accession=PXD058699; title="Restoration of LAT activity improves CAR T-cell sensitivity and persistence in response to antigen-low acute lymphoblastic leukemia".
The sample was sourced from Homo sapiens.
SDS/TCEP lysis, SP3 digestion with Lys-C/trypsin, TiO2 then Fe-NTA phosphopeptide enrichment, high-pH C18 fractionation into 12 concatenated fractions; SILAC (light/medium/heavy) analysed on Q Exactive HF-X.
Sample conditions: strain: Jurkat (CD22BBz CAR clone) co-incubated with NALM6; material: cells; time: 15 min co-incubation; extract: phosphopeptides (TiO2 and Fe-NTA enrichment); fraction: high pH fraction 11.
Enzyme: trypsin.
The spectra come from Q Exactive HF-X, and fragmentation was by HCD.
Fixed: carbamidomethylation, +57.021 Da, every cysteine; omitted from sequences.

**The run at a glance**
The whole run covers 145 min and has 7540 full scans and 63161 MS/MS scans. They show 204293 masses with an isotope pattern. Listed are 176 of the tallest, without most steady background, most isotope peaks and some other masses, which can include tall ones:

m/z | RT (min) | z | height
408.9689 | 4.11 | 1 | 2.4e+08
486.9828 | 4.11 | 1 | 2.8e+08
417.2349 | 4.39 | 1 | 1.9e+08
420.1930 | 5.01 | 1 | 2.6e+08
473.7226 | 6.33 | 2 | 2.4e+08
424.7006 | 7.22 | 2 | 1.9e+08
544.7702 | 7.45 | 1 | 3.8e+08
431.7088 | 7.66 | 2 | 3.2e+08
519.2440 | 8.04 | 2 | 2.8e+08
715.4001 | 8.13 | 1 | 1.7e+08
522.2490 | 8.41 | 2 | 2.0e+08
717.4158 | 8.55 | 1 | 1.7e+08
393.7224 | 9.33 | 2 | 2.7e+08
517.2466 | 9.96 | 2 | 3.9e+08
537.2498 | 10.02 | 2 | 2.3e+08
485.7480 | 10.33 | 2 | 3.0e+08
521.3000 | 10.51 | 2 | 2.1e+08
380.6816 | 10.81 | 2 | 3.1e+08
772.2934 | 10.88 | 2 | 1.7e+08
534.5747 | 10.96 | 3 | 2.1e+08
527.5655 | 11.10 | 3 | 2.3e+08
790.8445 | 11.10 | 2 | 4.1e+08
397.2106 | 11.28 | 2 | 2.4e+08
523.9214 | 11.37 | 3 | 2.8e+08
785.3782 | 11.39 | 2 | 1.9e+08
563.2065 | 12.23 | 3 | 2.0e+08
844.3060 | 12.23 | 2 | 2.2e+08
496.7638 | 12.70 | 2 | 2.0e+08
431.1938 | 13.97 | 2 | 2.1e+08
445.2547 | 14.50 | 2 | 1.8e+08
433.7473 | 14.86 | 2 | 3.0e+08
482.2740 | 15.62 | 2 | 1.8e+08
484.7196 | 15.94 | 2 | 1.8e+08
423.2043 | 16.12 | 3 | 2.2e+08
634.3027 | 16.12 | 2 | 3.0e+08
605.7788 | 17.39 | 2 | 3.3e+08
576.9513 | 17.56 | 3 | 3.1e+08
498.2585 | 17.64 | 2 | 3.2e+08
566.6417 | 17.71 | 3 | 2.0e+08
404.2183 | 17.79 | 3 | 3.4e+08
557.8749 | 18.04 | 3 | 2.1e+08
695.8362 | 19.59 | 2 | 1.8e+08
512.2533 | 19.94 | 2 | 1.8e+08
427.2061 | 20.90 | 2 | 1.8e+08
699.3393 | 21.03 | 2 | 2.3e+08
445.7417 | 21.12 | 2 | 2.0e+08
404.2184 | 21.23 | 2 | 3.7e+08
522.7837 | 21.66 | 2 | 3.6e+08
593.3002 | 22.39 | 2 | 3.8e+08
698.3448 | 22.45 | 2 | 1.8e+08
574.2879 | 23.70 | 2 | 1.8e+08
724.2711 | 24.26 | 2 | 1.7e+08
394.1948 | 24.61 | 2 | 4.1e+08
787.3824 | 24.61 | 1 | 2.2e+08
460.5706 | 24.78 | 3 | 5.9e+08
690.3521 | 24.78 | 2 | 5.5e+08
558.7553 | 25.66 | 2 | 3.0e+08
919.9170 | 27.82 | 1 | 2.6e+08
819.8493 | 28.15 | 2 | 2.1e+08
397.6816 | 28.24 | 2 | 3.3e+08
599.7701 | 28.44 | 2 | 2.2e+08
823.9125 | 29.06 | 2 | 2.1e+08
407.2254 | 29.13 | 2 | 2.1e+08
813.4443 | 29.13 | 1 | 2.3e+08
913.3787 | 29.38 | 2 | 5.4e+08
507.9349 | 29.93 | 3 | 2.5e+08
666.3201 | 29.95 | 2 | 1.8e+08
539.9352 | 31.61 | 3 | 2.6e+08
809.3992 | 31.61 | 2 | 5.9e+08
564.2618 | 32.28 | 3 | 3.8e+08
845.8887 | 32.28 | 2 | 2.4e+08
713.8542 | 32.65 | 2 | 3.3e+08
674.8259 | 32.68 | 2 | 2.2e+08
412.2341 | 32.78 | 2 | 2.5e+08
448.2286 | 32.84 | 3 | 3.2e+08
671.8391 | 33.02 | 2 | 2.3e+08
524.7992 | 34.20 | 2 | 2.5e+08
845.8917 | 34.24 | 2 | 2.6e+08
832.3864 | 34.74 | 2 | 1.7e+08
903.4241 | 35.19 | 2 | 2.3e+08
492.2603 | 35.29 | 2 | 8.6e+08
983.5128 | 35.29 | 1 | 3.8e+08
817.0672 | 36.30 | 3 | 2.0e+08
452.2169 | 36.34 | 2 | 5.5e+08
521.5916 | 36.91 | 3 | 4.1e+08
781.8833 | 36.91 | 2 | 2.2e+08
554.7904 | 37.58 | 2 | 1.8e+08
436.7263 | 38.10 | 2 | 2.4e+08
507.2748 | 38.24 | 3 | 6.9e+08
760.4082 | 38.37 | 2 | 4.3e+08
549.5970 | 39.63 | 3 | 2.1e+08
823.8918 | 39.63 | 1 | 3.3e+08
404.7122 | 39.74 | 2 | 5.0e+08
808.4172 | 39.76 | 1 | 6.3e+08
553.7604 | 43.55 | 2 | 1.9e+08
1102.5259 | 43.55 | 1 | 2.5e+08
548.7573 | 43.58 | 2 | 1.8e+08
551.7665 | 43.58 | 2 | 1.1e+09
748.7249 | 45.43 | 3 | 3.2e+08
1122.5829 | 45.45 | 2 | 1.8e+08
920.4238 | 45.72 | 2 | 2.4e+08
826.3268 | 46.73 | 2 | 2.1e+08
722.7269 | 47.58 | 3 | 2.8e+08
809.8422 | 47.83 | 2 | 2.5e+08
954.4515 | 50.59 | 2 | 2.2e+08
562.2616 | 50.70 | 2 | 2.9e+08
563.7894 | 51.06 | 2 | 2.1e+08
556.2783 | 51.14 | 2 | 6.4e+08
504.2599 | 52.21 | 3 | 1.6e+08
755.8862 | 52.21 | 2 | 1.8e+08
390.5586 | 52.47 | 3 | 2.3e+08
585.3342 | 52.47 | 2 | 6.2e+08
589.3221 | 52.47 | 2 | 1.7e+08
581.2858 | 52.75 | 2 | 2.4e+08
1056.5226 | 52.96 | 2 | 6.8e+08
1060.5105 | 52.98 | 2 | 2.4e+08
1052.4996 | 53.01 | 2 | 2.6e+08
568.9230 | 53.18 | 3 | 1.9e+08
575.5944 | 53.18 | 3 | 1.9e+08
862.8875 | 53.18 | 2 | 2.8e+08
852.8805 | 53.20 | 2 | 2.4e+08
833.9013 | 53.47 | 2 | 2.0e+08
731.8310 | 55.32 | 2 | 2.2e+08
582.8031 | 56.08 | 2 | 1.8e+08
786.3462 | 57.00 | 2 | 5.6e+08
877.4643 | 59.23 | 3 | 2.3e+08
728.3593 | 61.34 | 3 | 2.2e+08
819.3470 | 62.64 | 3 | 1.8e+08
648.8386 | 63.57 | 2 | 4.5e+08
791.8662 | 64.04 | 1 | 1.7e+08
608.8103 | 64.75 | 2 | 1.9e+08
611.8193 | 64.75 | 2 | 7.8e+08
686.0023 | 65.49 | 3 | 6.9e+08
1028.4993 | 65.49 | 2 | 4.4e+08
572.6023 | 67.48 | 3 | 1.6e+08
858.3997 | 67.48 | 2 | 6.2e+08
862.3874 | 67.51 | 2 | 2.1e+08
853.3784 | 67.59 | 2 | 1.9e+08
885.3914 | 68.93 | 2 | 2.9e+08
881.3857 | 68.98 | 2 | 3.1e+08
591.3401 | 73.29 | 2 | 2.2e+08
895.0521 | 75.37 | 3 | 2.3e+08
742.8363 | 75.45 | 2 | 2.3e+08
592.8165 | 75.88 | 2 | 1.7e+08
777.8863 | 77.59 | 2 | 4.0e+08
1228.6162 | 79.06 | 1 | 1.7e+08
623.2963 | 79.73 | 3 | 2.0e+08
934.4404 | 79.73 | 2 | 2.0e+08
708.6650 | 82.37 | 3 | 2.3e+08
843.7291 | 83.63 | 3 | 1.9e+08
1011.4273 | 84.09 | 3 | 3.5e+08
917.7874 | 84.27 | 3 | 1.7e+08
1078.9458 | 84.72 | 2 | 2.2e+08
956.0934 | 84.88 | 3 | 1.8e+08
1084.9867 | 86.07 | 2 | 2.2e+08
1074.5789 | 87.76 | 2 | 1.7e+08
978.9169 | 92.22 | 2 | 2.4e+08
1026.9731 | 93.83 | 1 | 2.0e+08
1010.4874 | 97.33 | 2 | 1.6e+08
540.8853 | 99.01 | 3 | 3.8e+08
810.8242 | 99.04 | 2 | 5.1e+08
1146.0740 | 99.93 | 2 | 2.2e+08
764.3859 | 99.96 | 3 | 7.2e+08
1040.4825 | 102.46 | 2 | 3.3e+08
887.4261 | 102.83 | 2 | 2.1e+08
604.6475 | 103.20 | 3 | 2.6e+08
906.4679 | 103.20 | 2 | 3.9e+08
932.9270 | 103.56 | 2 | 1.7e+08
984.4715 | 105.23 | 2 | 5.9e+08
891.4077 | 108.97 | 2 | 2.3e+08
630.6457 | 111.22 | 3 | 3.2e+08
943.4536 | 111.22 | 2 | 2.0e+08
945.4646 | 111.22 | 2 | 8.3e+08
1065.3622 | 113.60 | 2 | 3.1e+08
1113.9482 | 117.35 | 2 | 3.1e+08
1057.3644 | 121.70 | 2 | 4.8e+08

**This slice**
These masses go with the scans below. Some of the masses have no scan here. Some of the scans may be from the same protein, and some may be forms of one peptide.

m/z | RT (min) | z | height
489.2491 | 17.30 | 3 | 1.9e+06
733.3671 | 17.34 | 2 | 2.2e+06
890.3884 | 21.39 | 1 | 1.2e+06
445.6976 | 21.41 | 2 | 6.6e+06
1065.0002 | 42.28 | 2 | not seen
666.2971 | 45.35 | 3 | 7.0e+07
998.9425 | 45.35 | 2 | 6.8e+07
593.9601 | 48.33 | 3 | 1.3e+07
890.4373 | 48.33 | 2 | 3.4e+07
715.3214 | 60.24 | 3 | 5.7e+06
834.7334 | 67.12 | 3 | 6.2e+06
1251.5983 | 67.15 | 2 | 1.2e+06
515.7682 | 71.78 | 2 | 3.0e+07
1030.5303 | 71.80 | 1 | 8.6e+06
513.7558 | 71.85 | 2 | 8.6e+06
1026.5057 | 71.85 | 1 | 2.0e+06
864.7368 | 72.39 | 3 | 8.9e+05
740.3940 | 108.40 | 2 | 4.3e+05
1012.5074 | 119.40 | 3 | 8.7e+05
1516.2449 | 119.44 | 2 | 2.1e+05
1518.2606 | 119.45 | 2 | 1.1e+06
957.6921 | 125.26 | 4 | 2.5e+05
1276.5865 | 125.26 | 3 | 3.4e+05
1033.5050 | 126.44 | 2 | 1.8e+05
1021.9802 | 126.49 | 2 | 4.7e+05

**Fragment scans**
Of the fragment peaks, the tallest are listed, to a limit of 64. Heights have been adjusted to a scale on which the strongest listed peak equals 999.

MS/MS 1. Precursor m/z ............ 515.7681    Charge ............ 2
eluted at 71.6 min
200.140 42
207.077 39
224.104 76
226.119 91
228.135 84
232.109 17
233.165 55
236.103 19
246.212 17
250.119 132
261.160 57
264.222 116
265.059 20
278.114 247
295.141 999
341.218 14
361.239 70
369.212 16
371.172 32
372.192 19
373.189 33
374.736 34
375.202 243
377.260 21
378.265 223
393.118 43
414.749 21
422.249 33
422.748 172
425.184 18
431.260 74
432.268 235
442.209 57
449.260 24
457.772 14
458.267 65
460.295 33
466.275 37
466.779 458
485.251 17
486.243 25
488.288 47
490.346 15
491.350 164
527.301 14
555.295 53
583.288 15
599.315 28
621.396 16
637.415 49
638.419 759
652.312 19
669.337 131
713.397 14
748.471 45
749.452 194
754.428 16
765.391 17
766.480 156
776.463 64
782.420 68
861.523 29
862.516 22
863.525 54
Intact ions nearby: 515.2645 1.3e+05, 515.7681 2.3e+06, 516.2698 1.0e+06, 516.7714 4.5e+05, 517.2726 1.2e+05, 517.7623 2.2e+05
Explained peaks:
mz,ion
264.222,y2 +LK[Label:2H(4)]
378.265,y3 +N
491.350,y4 +I
638.419,y5 +F
766.480,y6 +Q
863.525,y7 +P
432.268,y7²⁺
265.059,b2 +S[Phospho]P
393.118,b3 +Q
246.212,y2-H2O
361.239,y3-NH3
621.396,y5-NH3
749.452,y6-NH3
295.141,b3-H3PO4
442.209,b4-H3PO4
555.295,b5-H3PO4
669.337,b6-H3PO4
782.420,b7-H3PO4
466.779,p-H3PO4²⁺
200.140,internal-IN-CO
226.119,internal-PQ
228.135,internal-IN
233.165,internal-FI-CO
261.160,internal-FI
341.218,internal-INL
373.189,internal-PQF
375.202,internal-FIN
488.288,internal-FINL
713.397,internal-PQFINL
Peptide: S[Phospho]PQFINLK[Label:2H(4)] 0.99

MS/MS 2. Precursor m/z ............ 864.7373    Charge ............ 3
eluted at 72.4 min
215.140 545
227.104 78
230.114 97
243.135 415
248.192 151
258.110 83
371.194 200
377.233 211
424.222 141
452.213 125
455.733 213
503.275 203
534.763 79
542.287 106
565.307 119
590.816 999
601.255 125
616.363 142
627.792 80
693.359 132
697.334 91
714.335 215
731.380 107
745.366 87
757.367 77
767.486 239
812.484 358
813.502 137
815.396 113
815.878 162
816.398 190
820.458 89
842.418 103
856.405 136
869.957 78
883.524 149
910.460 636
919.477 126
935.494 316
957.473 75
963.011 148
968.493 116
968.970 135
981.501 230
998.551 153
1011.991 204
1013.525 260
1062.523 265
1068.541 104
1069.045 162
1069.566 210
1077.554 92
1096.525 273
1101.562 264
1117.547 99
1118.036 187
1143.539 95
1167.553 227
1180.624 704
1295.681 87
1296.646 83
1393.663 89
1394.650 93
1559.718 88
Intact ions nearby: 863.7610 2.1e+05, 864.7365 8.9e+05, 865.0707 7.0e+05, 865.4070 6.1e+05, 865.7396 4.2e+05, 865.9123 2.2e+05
Explained peaks:
mz,ion
377.233,y3 +PEK[Label:2H(4)]
601.255,y5 +GS[Phospho]
714.335,y6 +L
910.460,y8 +PV
455.733,y8²⁺
981.501,y9 +A
1096.525,y10 +D
1167.553,y11 +A
1393.663,y13 +PE
697.334,y13²⁺
243.135,b2 +LE
371.194,b3 +Q
820.458,b7
935.494,b8 +D
503.275,y5-H3PO4
616.363,y6-H3PO4
812.484,y8-H3PO4
883.524,y9-H3PO4
998.551,y10-H3PO4
1295.681,y13-H3PO4
1559.718,y15-H3PO4
968.493,y18-H3PO4²⁺
1011.991,y19-H3PO4²⁺
1062.523,y20-H3PO4²⁺
1101.562,b10-H3PO4
757.367,b14-H3PO4²⁺
215.140,a2
227.104,internal-PE
230.114,internal-QT
258.110,internal-EQ
Peptide: LEQTSVR[Label:13C(6)]DPS[Phospho]PEADAPVLGS[Phospho]PEK[Label:2H(4)] 0.99

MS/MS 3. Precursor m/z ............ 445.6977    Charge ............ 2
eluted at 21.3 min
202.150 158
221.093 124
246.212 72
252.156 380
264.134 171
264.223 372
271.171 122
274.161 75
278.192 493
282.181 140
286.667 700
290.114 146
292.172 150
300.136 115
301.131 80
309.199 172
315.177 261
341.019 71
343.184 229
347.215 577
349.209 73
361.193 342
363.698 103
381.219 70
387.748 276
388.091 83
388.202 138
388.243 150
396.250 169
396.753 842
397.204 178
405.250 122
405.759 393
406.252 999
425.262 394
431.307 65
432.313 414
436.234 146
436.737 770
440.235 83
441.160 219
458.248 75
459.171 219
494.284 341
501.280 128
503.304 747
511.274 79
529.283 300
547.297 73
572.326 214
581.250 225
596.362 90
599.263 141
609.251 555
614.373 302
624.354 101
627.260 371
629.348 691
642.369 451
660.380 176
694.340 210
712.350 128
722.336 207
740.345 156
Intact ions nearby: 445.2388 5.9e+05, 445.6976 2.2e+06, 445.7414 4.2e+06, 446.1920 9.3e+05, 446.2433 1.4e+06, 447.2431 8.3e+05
Explained peaks:
mz,ion
309.199,y2 +QR[Label:13C(6)]
406.252,y3 +P
503.304,y4 +P
252.156,y4²⁺
221.093,b2 +YG
388.091,b3 +S[Phospho]
292.172,y2-NH3
388.243,y3-H2O
572.326,y5-H3PO4
286.667,y5-H3PO4²⁺
629.348,y6-H3PO4
315.177,y6-H3PO4²⁺
290.114,b3-H3PO4
Peptide: YGS[Phospho]PPQR[Label:13C(6)] 0.99

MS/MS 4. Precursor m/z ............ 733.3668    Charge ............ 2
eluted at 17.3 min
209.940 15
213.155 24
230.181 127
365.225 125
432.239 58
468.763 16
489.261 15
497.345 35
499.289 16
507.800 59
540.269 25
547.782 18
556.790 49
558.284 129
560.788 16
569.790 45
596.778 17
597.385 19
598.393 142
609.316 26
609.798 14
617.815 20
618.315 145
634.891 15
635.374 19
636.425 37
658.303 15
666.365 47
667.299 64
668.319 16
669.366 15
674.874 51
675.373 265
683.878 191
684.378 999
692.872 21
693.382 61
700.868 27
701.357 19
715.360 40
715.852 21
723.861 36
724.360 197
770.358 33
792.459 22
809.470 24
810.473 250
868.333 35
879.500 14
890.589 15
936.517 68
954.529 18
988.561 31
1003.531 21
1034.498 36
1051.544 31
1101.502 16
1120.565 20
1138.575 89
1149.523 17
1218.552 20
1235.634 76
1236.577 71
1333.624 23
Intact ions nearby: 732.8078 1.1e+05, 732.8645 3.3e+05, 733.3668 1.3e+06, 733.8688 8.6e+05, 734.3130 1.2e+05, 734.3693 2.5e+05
Explained peaks:
mz,ion
365.225,y3 +PSR[Label:13C(6)]
497.345,y4 +K[Label:2H(4)]
598.393,y5 +T
810.473,y7 +PD
1034.498,y9 +GS[Phospho]
1149.523,y10 +D
1333.624,y12 +PS
667.299,y12²⁺
230.181,b2 +K[Label:2H(4)]P
432.239,b4 +SD
489.261,b5 +G
868.333,b8 +S[Phospho]PD
1101.502,b10 +TK[Label:2H(4)]
792.459,y7-H2O
879.500,y8-H3PO4
936.517,y9-H3PO4
468.763,y9-H3PO4²⁺
1051.544,y10-H3PO4
1138.575,y11-H3PO4
1218.552,y11-H2O
569.790,y11-H3PO4²⁺
1235.634,y12-H3PO4
618.315,y12-H3PO4²⁺
658.303,y12-H2O²⁺
213.155,b2-NH3
558.284,b6-H3PO4
770.358,b8-H3PO4
1003.531,b10-H3PO4
684.378,p-H3PO4²⁺
724.360,p-H2O²⁺
Peptide: K[Label:2H(4)]PSDGS[Phospho]PDTK[Label:2H(4)]PSR[Label:13C(6)] 0.99

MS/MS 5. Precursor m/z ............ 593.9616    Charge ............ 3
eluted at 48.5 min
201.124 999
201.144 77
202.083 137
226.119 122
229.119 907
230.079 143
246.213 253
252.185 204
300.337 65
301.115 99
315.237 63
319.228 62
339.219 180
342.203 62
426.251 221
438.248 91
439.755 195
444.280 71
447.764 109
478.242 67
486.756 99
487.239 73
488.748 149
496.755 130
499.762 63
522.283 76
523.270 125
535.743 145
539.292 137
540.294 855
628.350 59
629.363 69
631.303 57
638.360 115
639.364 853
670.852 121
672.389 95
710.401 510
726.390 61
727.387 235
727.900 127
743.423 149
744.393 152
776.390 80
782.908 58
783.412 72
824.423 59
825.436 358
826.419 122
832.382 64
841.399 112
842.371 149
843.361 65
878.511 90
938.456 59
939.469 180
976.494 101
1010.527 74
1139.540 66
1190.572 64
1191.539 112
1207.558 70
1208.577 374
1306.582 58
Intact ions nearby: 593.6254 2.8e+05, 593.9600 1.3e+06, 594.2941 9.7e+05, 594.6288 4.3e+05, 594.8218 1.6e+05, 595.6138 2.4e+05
Explained peaks:
mz,ion
252.185,y2 +TK[Label:2H(4)]
339.219,y3 +S
426.251,y4 +S
540.294,y5 +N
639.364,y6 +V
710.401,y7 +A
825.436,y8 +D
939.469,y9 +N
1139.540,y11 +EA
776.390,y14²⁺ +LK[Label:2H(4)]S[Phospho]
229.119,b2 +VE
342.203,b3 +L
841.399,b7
535.743,b9²⁺ +ND
522.283,y5-H2O
523.270,y5-NH3
496.755,y10-H2O²⁺
1208.577,y12-H3PO4
670.852,y13-H3PO4²⁺
727.387,y14-H3PO4²⁺
832.382,y15-NH3²⁺
672.389,b6-H3PO4
743.423,b7-H3PO4
486.756,b9-H3PO4²⁺
201.124,a2
202.083,internal-NS
230.079,internal-ND
246.213,internal-LK[Label:2H(4)]
301.115,internal-AND
Peptide: VELK[Label:2H(4)]S[Phospho]EANDAVNSSTK[Label:2H(4)] 0.99

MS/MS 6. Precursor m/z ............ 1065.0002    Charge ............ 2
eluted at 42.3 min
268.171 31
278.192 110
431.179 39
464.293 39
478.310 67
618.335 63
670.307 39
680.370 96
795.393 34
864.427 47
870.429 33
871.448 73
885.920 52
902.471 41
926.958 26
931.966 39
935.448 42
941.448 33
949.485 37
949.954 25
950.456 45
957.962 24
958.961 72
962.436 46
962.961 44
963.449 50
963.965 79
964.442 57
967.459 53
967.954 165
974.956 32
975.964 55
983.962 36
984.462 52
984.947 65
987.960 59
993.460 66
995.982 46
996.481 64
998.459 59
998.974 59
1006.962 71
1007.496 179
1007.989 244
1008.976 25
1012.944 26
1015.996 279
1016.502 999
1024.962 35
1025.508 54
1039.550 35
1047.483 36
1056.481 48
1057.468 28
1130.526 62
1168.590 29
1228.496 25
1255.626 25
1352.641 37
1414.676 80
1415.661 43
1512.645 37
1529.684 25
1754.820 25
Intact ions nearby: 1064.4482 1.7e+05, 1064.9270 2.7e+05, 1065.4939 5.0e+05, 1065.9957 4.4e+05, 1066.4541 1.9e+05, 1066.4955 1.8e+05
Explained peaks:
mz,ion
278.192,y2 +PR[Label:13C(6)]
464.293,y4 +SV
680.370,y6 +SE
795.393,y7 +D
1228.496,y10 +HES[Phospho]
1512.645,y13 +GNL
993.460,y9-H3PO4
1130.526,y10-H3PO4
1414.676,y13-H3PO4
949.954,y17-H3PO4²⁺
1056.481,p-NH3²⁺
950.456,y17-H3PO4²⁺ M+1
Peptide: K[Label:2H(4)]EIQNGNLHES[Phospho]DSESVPR[Label:13C(6)] 0.99

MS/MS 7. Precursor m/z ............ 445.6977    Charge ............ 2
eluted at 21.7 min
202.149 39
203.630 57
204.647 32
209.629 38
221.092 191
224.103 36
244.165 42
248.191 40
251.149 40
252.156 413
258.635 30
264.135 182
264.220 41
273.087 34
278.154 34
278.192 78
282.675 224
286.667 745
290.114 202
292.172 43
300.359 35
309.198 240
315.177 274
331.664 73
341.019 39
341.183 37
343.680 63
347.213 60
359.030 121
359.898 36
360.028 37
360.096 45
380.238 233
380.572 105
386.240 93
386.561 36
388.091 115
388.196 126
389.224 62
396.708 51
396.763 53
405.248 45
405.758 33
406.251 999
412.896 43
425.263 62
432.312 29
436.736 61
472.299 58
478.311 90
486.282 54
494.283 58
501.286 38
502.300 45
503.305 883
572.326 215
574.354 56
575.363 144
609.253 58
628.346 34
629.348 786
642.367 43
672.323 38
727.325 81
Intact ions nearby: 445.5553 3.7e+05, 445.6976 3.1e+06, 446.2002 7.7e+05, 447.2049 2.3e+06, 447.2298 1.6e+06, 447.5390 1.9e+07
The same precursor as scan 3 and at about the same time. Shared peaks include scan 3's b2, b3, y2, y3, y4 and y4²⁺.
Explained peaks:
mz,ion
309.198,y2 +QR[Label:13C(6)]
406.251,y3 +P
503.305,y4 +P
252.156,y4²⁺
727.325,y6 +GS[Phospho]
221.092,b2 +YG
388.091,b3 +S[Phospho]
292.172,y2-NH3
389.224,y3-NH3
486.282,y4-NH3
572.326,y5-H3PO4
286.667,y5-H3PO4²⁺
629.348,y6-H3PO4
315.177,y6-H3PO4²⁺
290.114,b3-H3PO4
360.096,a3
396.708,p-H3PO4²⁺
Peptide: YGS[Phospho]PPQR[Label:13C(6)] 0.99

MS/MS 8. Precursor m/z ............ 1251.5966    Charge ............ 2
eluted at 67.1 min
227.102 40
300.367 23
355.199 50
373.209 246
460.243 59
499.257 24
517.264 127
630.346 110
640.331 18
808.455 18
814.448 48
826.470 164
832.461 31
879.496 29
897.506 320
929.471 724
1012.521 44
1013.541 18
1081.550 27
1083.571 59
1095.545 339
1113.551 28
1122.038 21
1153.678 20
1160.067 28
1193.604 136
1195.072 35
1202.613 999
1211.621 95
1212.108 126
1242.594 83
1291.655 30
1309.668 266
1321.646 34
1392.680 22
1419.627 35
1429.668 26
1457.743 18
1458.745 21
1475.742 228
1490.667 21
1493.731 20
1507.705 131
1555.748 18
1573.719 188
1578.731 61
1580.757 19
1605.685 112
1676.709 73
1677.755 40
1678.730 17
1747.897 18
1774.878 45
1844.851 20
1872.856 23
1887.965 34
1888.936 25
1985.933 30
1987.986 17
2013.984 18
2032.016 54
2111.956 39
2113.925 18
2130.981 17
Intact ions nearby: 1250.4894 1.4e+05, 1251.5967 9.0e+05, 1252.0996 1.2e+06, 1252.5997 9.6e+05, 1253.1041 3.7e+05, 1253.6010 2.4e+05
Explained peaks:
mz,ion
373.209,y3 +PEK
460.243,y4 +S
517.264,y5 +G
630.346,y6 +L
826.470,y8 +PV
897.506,y9 +A
1012.521,y10 +D
1083.571,y11 +A
1309.668,y13 +PE
1573.719,y15 +PS[Phospho]
1844.851,y17 +RD
814.448,b7
929.471,b8 +D
1419.627,b12
1490.667,b13 +A
1605.685,b14 +D
1676.709,b15 +A
1872.856,b17 +PV
1985.933,b18 +L
355.199,y3-H2O
499.257,y5-H2O
808.455,y8-H2O
879.496,y9-H2O
1291.655,y13-H2O
1475.742,y15-H3PO4
1081.550,y21-H3PO4²⁺
640.331,b6-H2O
1095.545,b10-H3PO4
1321.646,b12-H3PO4
1392.680,b13-H3PO4
1507.705,b14-H3PO4
1578.731,b15-H3PO4
1774.878,b17-H3PO4
1887.965,b18-H3PO4
2032.016,b20-H3PO4
2111.956,b20-H2O
1202.613,p-H3PO4²⁺
1242.594,p-H2O²⁺
227.102,internal-PE
Peptide: LEQTSVRDPS[Phospho]PEADAPVLGSPEK 0.99

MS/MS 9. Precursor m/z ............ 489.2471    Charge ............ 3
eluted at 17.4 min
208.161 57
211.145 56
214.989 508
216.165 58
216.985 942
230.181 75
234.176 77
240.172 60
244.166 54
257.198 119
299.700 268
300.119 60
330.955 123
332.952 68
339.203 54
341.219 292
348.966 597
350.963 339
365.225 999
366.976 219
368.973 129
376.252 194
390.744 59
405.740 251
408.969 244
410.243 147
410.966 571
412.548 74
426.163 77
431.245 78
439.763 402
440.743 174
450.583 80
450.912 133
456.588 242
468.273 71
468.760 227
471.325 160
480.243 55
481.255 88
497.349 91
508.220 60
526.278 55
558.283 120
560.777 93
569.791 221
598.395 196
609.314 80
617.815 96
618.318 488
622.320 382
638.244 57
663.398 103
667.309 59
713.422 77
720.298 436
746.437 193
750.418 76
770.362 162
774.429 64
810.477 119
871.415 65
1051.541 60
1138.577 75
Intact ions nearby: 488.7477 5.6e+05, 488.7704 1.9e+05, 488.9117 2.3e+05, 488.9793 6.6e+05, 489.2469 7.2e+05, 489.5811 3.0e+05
The same neutral mass as scan 4, in a different charge state and at about the same time. The peaks in common include scan 4's b2, y3, y4, y5, y7 and y12²⁺.
Explained peaks:
mz,ion
365.225,y3 +PSR[Label:13C(6)]
497.349,y4 +K[Label:2H(4)]
598.395,y5 +T
299.700,y5²⁺
713.422,y6 +D
810.477,y7 +P
405.740,y7²⁺
667.309,y12²⁺
230.181,b2 +K[Label:2H(4)]P
240.172,y4-H2O²⁺
480.243,y8-H2O²⁺
468.760,y9-H3PO4²⁺
1051.541,y10-H3PO4
526.278,y10-H3PO4²⁺
1138.577,y11-H3PO4
569.791,y11-H3PO4²⁺
618.318,y12-H3PO4²⁺
558.283,b6-H3PO4
638.244,b6-H2O
770.362,b8-H3PO4
426.163,b8-NH3²⁺
871.415,b9-H3PO4
456.588,p-H3PO4³⁺
300.119,internal-PSD
Peptide: K[Label:2H(4)]PSDGS[Phospho]PDTK[Label:2H(4)]PSR[Label:13C(6)] 0.99

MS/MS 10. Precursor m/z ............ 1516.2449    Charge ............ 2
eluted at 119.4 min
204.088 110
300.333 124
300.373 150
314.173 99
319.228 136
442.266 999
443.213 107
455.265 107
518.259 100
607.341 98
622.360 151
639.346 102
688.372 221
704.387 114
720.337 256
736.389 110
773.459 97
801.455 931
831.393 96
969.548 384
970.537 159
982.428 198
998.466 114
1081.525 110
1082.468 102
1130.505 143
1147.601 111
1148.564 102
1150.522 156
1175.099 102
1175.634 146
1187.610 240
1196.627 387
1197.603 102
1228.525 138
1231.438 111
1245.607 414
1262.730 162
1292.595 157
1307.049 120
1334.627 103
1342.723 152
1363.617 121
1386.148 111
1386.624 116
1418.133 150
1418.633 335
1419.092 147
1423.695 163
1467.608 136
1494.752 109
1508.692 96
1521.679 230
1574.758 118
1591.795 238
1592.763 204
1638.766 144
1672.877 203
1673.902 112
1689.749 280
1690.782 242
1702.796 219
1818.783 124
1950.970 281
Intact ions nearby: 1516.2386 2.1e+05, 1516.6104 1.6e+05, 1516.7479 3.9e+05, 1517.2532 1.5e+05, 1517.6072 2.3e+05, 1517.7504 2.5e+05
Explained peaks:
mz,ion
442.266,y4
720.337,y6 +PT[Phospho]
1521.679,y13
1689.749,y15 +PA
1148.564,y21²⁺
1245.607,y23²⁺ +PP
314.173,b3 +LAE
443.213,b4 +E
639.346,b6 +VP
736.389,b7 +P
1342.723,b13
622.360,y6-H3PO4
1130.505,y10-H3PO4
1423.695,y13-H3PO4
1494.752,y14-H3PO4
1591.795,y15-H3PO4
1196.627,y23-H3PO4²⁺
518.259,internal-PPPPE
Peptide: LAEEVPPPPEGLIPAPPVPETT[Phospho]PT[Phospho]PPTK 0.65 / LAEEVPPPPEGLIPAPPVPET[Phospho]TPT[Phospho]PPTK 0.20

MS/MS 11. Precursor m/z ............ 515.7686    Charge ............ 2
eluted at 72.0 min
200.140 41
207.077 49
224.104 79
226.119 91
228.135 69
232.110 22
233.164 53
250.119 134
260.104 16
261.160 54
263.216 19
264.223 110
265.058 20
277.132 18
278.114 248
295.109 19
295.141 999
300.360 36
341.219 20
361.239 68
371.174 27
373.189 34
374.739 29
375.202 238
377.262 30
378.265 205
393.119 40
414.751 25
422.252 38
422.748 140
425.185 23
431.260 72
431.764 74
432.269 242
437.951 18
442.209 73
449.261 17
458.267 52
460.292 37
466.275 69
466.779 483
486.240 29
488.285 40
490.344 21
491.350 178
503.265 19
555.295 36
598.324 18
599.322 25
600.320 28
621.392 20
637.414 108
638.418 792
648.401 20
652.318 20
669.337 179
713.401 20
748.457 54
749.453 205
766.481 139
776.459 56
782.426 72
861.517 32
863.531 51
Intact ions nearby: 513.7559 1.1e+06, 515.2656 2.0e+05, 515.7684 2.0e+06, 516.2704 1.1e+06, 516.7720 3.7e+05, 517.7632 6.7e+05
Same precursor as scan 1 and at about the same time. The peaks in common include scan 1's b3, y2, y3, y4, y5, y6, y7 and y7²⁺.
Explained peaks:
mz,ion
264.223,y2 +LK[Label:2H(4)]
378.265,y3 +N
491.350,y4 +I
638.418,y5 +F
766.481,y6 +Q
863.531,y7 +P
432.269,y7²⁺
265.058,b2 +S[Phospho]P
393.119,b3 +Q
361.239,y3-NH3
621.392,y5-NH3
749.453,y6-NH3
295.141,b3-H3PO4
442.209,b4-H3PO4
555.295,b5-H3PO4
669.337,b6-H3PO4
782.426,b7-H3PO4
466.779,p-H3PO4²⁺
200.140,internal-IN-CO
226.119,internal-PQ
228.135,internal-IN
233.164,internal-FI-CO
261.160,internal-FI
341.219,internal-INL
373.189,internal-PQF
375.202,internal-FIN
488.285,internal-FINL
503.265,internal-QFIN
713.401,internal-PQFINL
Peptide: S[Phospho]PQFINLK[Label:2H(4)] 0.99

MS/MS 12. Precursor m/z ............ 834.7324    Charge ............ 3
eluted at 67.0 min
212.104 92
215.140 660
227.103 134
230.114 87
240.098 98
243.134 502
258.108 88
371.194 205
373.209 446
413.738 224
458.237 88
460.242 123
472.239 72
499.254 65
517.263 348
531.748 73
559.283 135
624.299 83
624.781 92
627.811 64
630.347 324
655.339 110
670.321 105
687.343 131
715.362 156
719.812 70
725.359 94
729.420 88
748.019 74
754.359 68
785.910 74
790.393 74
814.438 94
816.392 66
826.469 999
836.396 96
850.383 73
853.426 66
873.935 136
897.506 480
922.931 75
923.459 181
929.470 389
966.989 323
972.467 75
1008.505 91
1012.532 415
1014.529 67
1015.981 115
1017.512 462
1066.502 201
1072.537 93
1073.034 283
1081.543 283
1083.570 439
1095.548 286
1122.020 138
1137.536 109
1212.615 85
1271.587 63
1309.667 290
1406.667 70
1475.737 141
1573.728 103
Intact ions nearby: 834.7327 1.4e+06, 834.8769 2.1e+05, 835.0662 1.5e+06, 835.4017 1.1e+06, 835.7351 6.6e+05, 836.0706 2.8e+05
The same neutral mass as scan 8, at another charge and at about the same time. Shared peaks include that scan's y5, y6, y8, y9, y10, y11, y13 and y15.
Explained peaks:
mz,ion
373.209,y3 +PEK
460.242,y4 +S
517.263,y5 +G
630.347,y6 +L
729.420,y7 +V
826.469,y8 +P
413.738,y8²⁺
897.506,y9 +A
1012.532,y10 +D
1083.570,y11 +A
1212.615,y12 +E
1309.667,y13 +P
655.339,y13²⁺
1573.728,y15 +PS[Phospho]
922.931,y17²⁺ +RD
972.467,y18²⁺ +V
1015.981,y19²⁺ +S
1066.502,y20²⁺ +T
243.134,b2 +LE
371.194,b3 +Q
472.239,b4 +T
814.438,b7 +SVR
929.470,b8 +D
499.254,y5-H2O
1475.737,y15-H3PO4
873.935,y17-H3PO4²⁺
966.989,y19-H3PO4²⁺
1017.512,y20-H3PO4²⁺
1081.543,y21-H3PO4²⁺
1122.020,y21-NH3²⁺
1008.505,b9-H2O
1095.548,b10-H3PO4
754.359,b14-H3PO4²⁺
215.140,a2
212.104,internal-QT-H2O
227.103,internal-PE
230.114,internal-QT
240.098,internal-EQ-H2O
258.108,internal-EQ
458.237,internal-SVRD
Peptide: LEQTSVRDPS[Phospho]PEADAPVLGSPEK 0.99

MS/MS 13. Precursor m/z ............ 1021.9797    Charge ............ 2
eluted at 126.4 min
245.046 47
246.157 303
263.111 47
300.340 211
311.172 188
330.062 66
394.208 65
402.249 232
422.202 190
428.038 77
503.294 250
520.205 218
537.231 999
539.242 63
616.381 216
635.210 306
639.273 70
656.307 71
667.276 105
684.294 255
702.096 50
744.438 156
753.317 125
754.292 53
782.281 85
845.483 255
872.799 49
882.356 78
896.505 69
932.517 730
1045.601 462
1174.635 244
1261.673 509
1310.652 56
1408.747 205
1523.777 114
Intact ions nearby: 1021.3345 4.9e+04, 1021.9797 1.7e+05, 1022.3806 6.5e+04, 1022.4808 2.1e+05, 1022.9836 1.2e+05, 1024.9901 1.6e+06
Explained peaks:
mz,ion
246.157,y2 +AR
402.249,y4 +GV
503.294,y5 +T
616.381,y6 +L
744.438,y7 +Q
845.483,y8 +T
932.517,y9 +S
1045.601,y10 +L
1174.635,y11 +E
1261.673,y12 +S
1408.747,y13 +F
1523.777,y14 +D
635.210,b5
782.281,b6 +F
422.202,b4-H3PO4
537.231,b5-H3PO4
684.294,b6-H3PO4
Peptide: [Gln->pyro-Glu]-QIS[Phospho]QDFSELSTQLTGVAR 0.99

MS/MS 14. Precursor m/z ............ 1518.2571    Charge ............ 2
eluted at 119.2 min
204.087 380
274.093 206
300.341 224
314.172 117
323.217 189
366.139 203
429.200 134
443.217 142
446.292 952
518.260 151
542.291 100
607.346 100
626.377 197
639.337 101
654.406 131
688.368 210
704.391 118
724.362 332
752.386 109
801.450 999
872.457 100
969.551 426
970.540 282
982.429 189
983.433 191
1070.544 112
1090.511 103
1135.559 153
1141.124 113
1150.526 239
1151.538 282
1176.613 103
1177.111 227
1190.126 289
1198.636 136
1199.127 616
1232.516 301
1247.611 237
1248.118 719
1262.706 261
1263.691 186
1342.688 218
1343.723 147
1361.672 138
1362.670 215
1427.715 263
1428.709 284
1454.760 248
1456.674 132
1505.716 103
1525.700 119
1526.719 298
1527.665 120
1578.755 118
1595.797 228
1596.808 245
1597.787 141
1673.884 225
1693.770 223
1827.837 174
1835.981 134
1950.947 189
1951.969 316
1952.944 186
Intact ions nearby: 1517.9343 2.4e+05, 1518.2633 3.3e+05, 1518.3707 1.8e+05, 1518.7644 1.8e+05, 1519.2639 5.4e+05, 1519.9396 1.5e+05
Explained peaks:
mz,ion
446.292,y4
724.362,y6 +PT[Phospho]
1232.516,y10
1525.700,y13 +PPV
1693.770,y15 +PA
1247.611,y23²⁺
1361.672,y25²⁺ +EV
314.172,b3 +LAE
443.217,b4 +E
542.291,b5 +V
639.337,b6 +P
626.377,y6-H3PO4
1427.715,y13-H3PO4
1595.797,y15-H3PO4
1198.636,y23-H3PO4²⁺
429.200,internal-AEEV
518.260,internal-PPPPE
607.346,internal-PPEGLI
1428.709,y13-H3PO4 M+1
1596.808,y15-H3PO4 M+1
Peptide: LAEEVPPPPEGLIPAPPVPETT[Phospho]PT[Phospho]PPTK[Label:2H(4)] 0.65 / LAEEVPPPPEGLIPAPPVPET[Phospho]TPT[Phospho]PPTK[Label:2H(4)] 0.25

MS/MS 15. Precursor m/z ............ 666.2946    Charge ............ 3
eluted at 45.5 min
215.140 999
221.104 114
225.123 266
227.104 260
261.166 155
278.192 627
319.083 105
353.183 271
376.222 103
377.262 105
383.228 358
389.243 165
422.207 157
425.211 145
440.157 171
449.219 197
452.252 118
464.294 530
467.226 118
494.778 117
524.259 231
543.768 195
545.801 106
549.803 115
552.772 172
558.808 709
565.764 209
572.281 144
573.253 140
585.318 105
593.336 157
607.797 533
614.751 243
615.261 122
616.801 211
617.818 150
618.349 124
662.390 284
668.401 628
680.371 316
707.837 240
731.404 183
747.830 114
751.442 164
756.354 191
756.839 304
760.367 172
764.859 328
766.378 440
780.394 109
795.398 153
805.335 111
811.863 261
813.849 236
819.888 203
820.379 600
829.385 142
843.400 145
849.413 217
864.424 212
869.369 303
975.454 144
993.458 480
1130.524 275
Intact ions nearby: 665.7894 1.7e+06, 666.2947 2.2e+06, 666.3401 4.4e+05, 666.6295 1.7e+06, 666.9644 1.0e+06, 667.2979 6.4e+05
Against scan 6, this peptide measures about 132.12 Da lighter. Recurring here: scan 6's y2, y4, y6 and y7.
Explained peaks:
mz,ion
278.192,y2 +PR[Label:13C(6)]
377.262,y3 +V
464.294,y4 +S
593.336,y5 +E
680.371,y6 +S
795.398,y7 +D
614.751,y10²⁺ +HES[Phospho]
813.849,y14²⁺
261.166,y2-NH3
864.424,y8-H3PO4
993.458,y9-H3PO4
1130.524,y10-H3PO4
565.764,y10-H3PO4²⁺
707.837,y13-H3PO4²⁺
764.859,y14-H3PO4²⁺
805.335,y14-NH3²⁺
869.369,y15-NH3²⁺
225.123,b2-H2O
353.183,b3-H2O
467.226,b4-H2O
215.140,a2
Peptide: EIQNGNLHES[Phospho]DSESVPR[Label:13C(6)] 0.99

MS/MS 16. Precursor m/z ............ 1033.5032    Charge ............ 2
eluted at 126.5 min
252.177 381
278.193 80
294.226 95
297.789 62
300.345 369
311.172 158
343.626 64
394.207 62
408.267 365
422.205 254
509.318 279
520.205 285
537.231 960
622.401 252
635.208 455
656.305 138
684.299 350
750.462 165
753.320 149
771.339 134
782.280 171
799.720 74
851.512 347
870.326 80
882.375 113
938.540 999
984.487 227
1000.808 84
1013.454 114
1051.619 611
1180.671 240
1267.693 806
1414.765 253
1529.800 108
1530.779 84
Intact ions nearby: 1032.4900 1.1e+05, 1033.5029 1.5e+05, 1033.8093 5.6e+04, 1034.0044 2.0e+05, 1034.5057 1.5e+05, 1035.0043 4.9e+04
Explained peaks:
mz,ion
252.177,y2 +AR[Label:13C(6)]
408.267,y4 +GV
509.318,y5 +T
622.401,y6 +L
750.462,y7 +Q
851.512,y8 +T
938.540,y9 +S
1051.619,y10 +L
1180.671,y11 +E
1267.693,y12 +S
1414.765,y13 +F
1529.800,y14 +D
311.172,b3-H3PO4
635.208,b5-NH3
782.280,b6-NH3
Peptide: QIS[Phospho]QDFSELSTQLTGVAR[Label:13C(6)] 0.99

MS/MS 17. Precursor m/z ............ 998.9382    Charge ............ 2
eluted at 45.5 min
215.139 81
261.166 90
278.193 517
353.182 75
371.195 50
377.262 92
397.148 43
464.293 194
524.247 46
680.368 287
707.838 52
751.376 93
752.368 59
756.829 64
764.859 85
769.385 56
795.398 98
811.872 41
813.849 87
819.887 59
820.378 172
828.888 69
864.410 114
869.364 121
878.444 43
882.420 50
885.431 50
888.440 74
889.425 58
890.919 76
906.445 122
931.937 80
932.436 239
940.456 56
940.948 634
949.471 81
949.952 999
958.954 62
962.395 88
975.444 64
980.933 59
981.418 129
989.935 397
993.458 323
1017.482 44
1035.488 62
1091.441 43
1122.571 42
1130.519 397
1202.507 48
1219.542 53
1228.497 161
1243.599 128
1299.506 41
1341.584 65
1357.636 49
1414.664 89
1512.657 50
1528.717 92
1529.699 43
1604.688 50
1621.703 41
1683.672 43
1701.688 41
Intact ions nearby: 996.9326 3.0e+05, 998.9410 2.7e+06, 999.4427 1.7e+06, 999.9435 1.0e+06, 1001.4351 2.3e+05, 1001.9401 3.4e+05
The same neutral mass as scan 15, at another charge and at about the same time. Recurring here: scan 15's y2, y3, y4, y6, y7 and y14²⁺.
Explained peaks:
mz,ion
278.193,y2 +PR[Label:13C(6)]
377.262,y3 +V
464.293,y4 +S
680.368,y6 +SE
795.398,y7 +D
962.395,y8 +S[Phospho]
1091.441,y9 +E
1228.497,y10 +H
1341.584,y11 +L
1512.657,y13 +GN
756.829,y13²⁺
813.849,y14²⁺ +N
371.195,b3 +EIQ
769.385,b7
906.445,b8 +H
1035.488,b9 +E
261.166,y2-NH3
864.410,y8-H3PO4
993.458,y9-H3PO4
1130.519,y10-H3PO4
1243.599,y11-H3PO4
1357.636,y12-H3PO4
1414.664,y13-H3PO4
707.838,y13-H3PO4²⁺
1528.717,y14-H3PO4
764.859,y14-H3PO4²⁺
828.888,y15-H3PO4²⁺
869.364,y15-NH3²⁺
885.431,y16-H3PO4²⁺
353.182,b3-H2O
524.247,b5-H2O
751.376,b7-H2O
752.368,b7-NH3
888.440,b8-H2O
889.425,b8-NH3
1017.482,b9-H2O
1219.542,b11-H3PO4
1299.506,b11-H2O
1621.703,b15-H3PO4
1701.688,b15-H2O
215.139,a2
949.952,p-H3PO4²⁺
989.935,p-H2O²⁺
Peptide: EIQNGNLHES[Phospho]DSESVPR[Label:13C(6)] 0.99

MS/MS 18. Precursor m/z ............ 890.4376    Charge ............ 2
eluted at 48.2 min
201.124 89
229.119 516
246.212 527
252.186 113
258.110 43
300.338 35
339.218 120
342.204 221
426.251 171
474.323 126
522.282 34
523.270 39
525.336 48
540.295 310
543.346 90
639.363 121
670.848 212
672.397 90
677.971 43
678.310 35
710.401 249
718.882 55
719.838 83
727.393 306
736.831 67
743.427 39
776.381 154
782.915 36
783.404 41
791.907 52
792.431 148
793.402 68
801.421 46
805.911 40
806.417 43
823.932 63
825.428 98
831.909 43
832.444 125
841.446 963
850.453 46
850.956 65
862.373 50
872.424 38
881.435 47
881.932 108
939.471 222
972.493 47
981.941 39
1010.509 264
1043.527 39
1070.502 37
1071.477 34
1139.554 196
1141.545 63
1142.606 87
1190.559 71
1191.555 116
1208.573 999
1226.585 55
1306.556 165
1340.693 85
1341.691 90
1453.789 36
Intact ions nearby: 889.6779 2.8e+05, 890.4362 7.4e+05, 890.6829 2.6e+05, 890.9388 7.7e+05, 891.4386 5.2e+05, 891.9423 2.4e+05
Same neutral mass as scan 5, at another charge and at about the same time. Shared peaks include scan 5's y4, y5, y6, y7, y8, y9, y11 and y14²⁺.
Explained peaks:
mz,ion
252.186,y2 +TK[Label:2H(4)]
339.218,y3 +S
426.251,y4 +S
540.295,y5 +N
639.363,y6 +V
710.401,y7 +A
825.428,y8 +D
939.471,y9 +N
1010.509,y10 +A
1139.554,y11 +E
1306.556,y12 +S[Phospho]
719.838,y13²⁺ +K[Label:2H(4)]
776.381,y14²⁺ +L
229.119,b2 +VE
342.204,b3 +L
474.323,b4 +K[Label:2H(4)]
522.282,y5-H2O
523.270,y5-NH3
1208.573,y12-H3PO4
1340.693,y13-H3PO4
670.848,y13-H3PO4²⁺
1453.789,y14-H3PO4
727.393,y14-H3PO4²⁺
791.907,y15-H3PO4²⁺
543.346,b5-H3PO4
743.427,b7-H3PO4
972.493,b9-H3PO4
1043.527,b10-H3PO4
1142.606,b11-H3PO4
201.124,a2
841.446,p-H3PO4²⁺
881.435,p-H2O²⁺
881.932,p-NH3²⁺
246.212,internal-LK[Label:2H(4)]
1341.691,y13-H3PO4 M+1
Peptide: VELK[Label:2H(4)]S[Phospho]EANDAVNSSTK[Label:2H(4)] 0.99

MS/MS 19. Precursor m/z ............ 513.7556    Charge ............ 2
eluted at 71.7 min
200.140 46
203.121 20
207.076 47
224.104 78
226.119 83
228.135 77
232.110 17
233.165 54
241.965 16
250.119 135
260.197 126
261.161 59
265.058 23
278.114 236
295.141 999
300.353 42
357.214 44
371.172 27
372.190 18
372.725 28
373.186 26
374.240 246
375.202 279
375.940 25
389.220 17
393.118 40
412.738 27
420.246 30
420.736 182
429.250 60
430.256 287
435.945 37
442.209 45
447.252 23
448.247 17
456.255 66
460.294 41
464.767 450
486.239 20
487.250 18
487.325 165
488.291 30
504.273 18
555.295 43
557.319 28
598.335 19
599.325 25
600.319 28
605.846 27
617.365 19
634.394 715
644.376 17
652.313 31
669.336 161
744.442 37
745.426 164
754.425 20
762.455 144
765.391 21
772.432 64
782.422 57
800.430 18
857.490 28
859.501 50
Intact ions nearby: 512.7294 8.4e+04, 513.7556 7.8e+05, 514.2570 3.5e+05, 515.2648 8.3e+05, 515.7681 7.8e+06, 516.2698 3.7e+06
Against scan 1, the neutral mass is about 4.03 Da lighter. Shared peaks include that scan's b2 and b3. Moved by the same mass: scan 1's y2 to 260.197, y3 to 374.240, y4 to 487.325, y5 to 634.394, y6 to 762.455.
Explained peaks:
mz,ion
260.197,y2 +LK
374.240,y3 +N
487.325,y4 +I
634.394,y5 +F
762.455,y6 +Q
859.501,y7 +P
430.256,y7²⁺
265.058,b2 +S[Phospho]P
393.118,b3 +Q
357.214,y3-NH3
617.365,y5-NH3
745.426,y6-NH3
295.141,b3-H3PO4
442.209,b4-H3PO4
555.295,b5-H3PO4
669.336,b6-H3PO4
782.422,b7-H3PO4
464.767,p-H3PO4²⁺
200.140,internal-IN-CO
226.119,internal-PQ
228.135,internal-IN
233.165,internal-FI-CO
261.161,internal-FI
373.186,internal-PQF
375.202,internal-FIN
389.220,internal-QFI
488.291,internal-FINL
600.319,internal-PQFIN
Peptide: S[Phospho]PQFINLK 0.99

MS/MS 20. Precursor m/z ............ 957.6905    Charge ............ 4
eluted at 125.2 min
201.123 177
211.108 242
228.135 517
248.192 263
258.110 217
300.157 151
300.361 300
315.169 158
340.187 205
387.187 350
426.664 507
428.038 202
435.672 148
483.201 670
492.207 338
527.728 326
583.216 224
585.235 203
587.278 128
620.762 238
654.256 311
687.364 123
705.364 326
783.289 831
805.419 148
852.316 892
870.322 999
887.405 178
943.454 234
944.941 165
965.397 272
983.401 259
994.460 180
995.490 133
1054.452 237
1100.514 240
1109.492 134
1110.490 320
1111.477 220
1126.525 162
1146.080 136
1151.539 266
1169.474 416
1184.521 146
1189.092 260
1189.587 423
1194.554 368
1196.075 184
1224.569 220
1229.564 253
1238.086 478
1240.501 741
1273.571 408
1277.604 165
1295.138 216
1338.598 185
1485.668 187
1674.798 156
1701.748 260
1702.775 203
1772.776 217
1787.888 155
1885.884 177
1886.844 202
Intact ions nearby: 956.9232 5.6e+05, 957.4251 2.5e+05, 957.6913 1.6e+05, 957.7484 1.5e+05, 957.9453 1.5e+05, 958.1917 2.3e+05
Explained peaks:
mz,ion
248.192,y2 +PK[Label:2H(4)]
1338.598,y10
1485.668,y11 +F
1701.748,y13 +SE
1772.776,y14 +A
1885.884,y15 +L
943.454,y15²⁺
1100.514,y18²⁺ +SNI
1194.554,y20²⁺ +ST
1238.086,y21²⁺ +S
583.216,b5
654.256,b6 +A
783.289,b7 +E
870.322,b8 +S
435.672,b8²⁺
983.401,b9 +I
492.207,b9²⁺
1054.452,b10 +A
527.728,b10²⁺
1169.474,b11 +D
585.235,b11²⁺
1240.501,b12 +A
620.762,b12²⁺
587.278,y9-H2O²⁺
1674.798,y14-H3PO4
1787.888,y15-H3PO4
1189.092,y21-H3PO4²⁺
1229.564,y21-NH3²⁺
852.316,b8-H2O
426.664,b8-H2O²⁺
965.397,b9-H2O
483.201,b9-H2O²⁺
201.123,internal-SI
228.135,internal-NI
258.110,internal-QE
300.157,internal-IAD
315.169,internal-SNI
387.187,internal-SIAD
1189.587,y21-H3PO4²⁺ M+1
Peptide: HSDNEAESIADALSSTSNILASEFFEEEK[Label:2H(4)]QES[Phospho]PK[Label:2H(4)] 0.98

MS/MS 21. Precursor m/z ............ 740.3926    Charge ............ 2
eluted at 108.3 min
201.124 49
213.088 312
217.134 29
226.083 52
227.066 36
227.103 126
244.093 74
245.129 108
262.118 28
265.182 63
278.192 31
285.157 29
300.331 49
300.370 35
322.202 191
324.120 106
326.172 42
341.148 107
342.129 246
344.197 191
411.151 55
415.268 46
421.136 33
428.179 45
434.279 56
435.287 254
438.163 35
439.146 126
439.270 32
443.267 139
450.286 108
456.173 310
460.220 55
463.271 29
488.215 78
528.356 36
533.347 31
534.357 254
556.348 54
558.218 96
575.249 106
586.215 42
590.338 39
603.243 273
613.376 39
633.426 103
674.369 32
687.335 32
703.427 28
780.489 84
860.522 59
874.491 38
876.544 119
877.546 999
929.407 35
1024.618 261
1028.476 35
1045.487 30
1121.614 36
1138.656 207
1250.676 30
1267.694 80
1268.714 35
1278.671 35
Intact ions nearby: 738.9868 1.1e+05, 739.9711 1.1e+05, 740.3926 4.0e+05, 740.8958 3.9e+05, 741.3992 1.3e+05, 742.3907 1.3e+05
Explained peaks:
mz,ion
265.182,y2 +NK[Label:2H(4)]
322.202,y3 +G
435.287,y4 +L
534.357,y5 +V
633.426,y6 +V
780.489,y7 +F
877.546,y8 +P
439.270,y8²⁺
1024.618,y9 +F
1138.656,y10 +N
1267.694,y11 +E
213.088,b2 +DP
342.129,b3 +E
456.173,b4 +N
603.243,b5 +F
1045.487,b9
860.522,y8-NH3
1121.614,y10-NH3
1250.676,y11-NH3
674.369,y12-NH3²⁺
324.120,b3-H2O
438.163,b4-H2O
439.146,b4-NH3
586.215,b5-NH3
929.407,b8-NH3
1028.476,b9-NH3
428.179,a4
575.249,a5
217.134,internal-FP-CO
226.083,internal-EN-H2O
227.103,internal-PE
244.093,internal-EN
245.129,internal-FP
262.118,internal-NF
285.157,internal-LGN
341.148,internal-PEN
344.197,internal-PFV
443.267,internal-PFVV
488.215,internal-PENF
556.348,internal-PFVVL
613.376,internal-PFVVLG
Peptide: DPENFPFVVLGNK[Label:2H(4)] 0.99

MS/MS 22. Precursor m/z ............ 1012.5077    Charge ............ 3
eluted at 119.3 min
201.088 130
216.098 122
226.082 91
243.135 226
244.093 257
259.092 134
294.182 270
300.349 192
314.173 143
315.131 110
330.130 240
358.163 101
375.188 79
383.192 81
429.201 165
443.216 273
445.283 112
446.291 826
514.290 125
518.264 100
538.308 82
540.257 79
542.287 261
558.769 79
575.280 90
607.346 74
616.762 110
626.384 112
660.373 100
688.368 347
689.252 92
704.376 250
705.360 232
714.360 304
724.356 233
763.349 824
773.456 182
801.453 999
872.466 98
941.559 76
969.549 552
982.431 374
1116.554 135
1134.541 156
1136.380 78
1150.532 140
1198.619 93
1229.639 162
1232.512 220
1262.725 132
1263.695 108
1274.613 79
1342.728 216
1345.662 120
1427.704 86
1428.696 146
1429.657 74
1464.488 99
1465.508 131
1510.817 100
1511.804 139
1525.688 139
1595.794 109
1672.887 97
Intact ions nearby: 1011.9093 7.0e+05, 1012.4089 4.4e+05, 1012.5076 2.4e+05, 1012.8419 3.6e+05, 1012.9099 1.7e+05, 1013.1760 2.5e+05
Explained peaks:
mz,ion
446.291,y4
724.356,y6 +PT[Phospho]
1232.512,y10
616.762,y10²⁺
1525.688,y13 +PPV
763.349,y13²⁺
314.173,b3 +LAE
443.216,b4 +E
542.287,b5 +V
1116.554,b11
1229.639,b12 +L
1342.728,b13 +I
1510.817,b15 +PA
626.384,y6-H3PO4
1134.541,y10-H3PO4
1427.704,y13-H3PO4
714.360,y13-H3PO4²⁺
1595.794,y15-H3PO4
1198.619,y23-H3PO4²⁺
514.290,a5
294.182,internal-VPP
330.130,internal-AEE
358.163,internal-EEV
429.201,internal-AEEV
518.264,internal-PPPPE
575.280,internal-PPPPEG
607.346,internal-PPEGLI
1428.696,y13-H3PO4 M+1
Peptide: LAEEVPPPPEGLIPAPPVPETT[Phospho]PT[Phospho]PPTK[Label:2H(4)] 0.60 / LAEEVPPPPEGLIPAPPVPET[Phospho]TPT[Phospho]PPTK[Label:2H(4)] 0.30

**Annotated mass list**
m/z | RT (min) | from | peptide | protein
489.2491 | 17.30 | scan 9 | K[Label:2H(4)]PSDGS[Phospho]PDTK[Label:2H(4)]PSR[Label:13C(6)] | PRCC
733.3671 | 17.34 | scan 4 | K[Label:2H(4)]PSDGS[Phospho]PDTK[Label:2H(4)]PSR[Label:13C(6)] | PRCC
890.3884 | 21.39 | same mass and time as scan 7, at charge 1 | YGS[Phospho]PPQR[Label:13C(6)] | CASC3
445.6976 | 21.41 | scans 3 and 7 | YGS[Phospho]PPQR[Label:13C(6)] | CASC3
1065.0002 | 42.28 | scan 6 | K[Label:2H(4)]EIQNGNLHES[Phospho]DSESVPR[Label:13C(6)] | KTN1
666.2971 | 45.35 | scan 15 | EIQNGNLHES[Phospho]DSESVPR[Label:13C(6)] | KTN1
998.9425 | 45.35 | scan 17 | EIQNGNLHES[Phospho]DSESVPR[Label:13C(6)] | KTN1
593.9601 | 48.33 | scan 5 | VELK[Label:2H(4)]S[Phospho]EANDAVNSSTK[Label:2H(4)] | CASC3
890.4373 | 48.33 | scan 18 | VELK[Label:2H(4)]S[Phospho]EANDAVNSSTK[Label:2H(4)] | CASC3
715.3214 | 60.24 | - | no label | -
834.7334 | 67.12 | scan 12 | LEQTSVRDPS[Phospho]PEADAPVLGSPEK | CASC3
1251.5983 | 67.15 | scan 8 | LEQTSVRDPS[Phospho]PEADAPVLGSPEK | CASC3
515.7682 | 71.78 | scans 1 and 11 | S[Phospho]PQFINLK[Label:2H(4)] | PHF3
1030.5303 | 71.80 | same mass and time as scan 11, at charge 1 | S[Phospho]PQFINLK[Label:2H(4)] | PHF3
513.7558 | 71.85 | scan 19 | S[Phospho]PQFINLK | PHF3
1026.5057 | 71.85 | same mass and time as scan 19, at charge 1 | S[Phospho]PQFINLK | PHF3
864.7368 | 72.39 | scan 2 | LEQTSVR[Label:13C(6)]DPS[Phospho]PEADAPVLGS[Phospho]PEK[Label:2H(4)] | CASC3
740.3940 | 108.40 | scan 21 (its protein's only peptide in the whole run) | DPENFPFVVLGNK[Label:2H(4)] | RAB7A (rests on one peptide)
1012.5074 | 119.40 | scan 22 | LAEEVPPPPEGLIPAPPVPETT[Phospho]PT[Phospho]PPTK[Label:2H(4)] (site uncertain) | CASC3
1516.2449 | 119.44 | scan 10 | LAEEVPPPPEGLIPAPPVPETT[Phospho]PT[Phospho]PPTK (site uncertain) | CASC3
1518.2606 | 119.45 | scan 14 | LAEEVPPPPEGLIPAPPVPETT[Phospho]PT[Phospho]PPTK[Label:2H(4)] (site uncertain) | CASC3
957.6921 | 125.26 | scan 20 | HSDNEAESIADALSSTSNILASEFFEEEK[Label:2H(4)]QES[Phospho]PK[Label:2H(4)] | PHF3
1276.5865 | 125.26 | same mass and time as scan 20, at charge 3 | HSDNEAESIADALSSTSNILASEFFEEEK[Label:2H(4)]QES[Phospho]PK[Label:2H(4)] | PHF3
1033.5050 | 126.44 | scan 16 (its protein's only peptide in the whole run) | QIS[Phospho]QDFSELSTQLTGVAR[Label:13C(6)] | MON1A (rests on one peptide)
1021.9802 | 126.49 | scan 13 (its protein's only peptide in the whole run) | [Gln->pyro-Glu]-QIS[Phospho]QDFSELSTQLTGVAR | MON1A (rests on one peptide)

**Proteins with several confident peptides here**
- Scans 1, 11, 19 and 20: 2 peptides of PHD finger protein 3 (PHF3, Q92576). These scans cover residues 1147-1180 and 1642-1649 of its 2039 residues.
- Scans 2, 3, 5, 7, 8, 10, 12, 14, 18 and 22: 4 peptides of Protein CASC3 (CASC3, O15234). These scans cover residues 113-128, 263-269, 354-376 and 420-447 of its 703 residues.
- Scans 6, 15 and 17: 2 peptides of Kinectin (KTN1, Q86UP2). These scans cover residues 65-82 of its 1357 residues.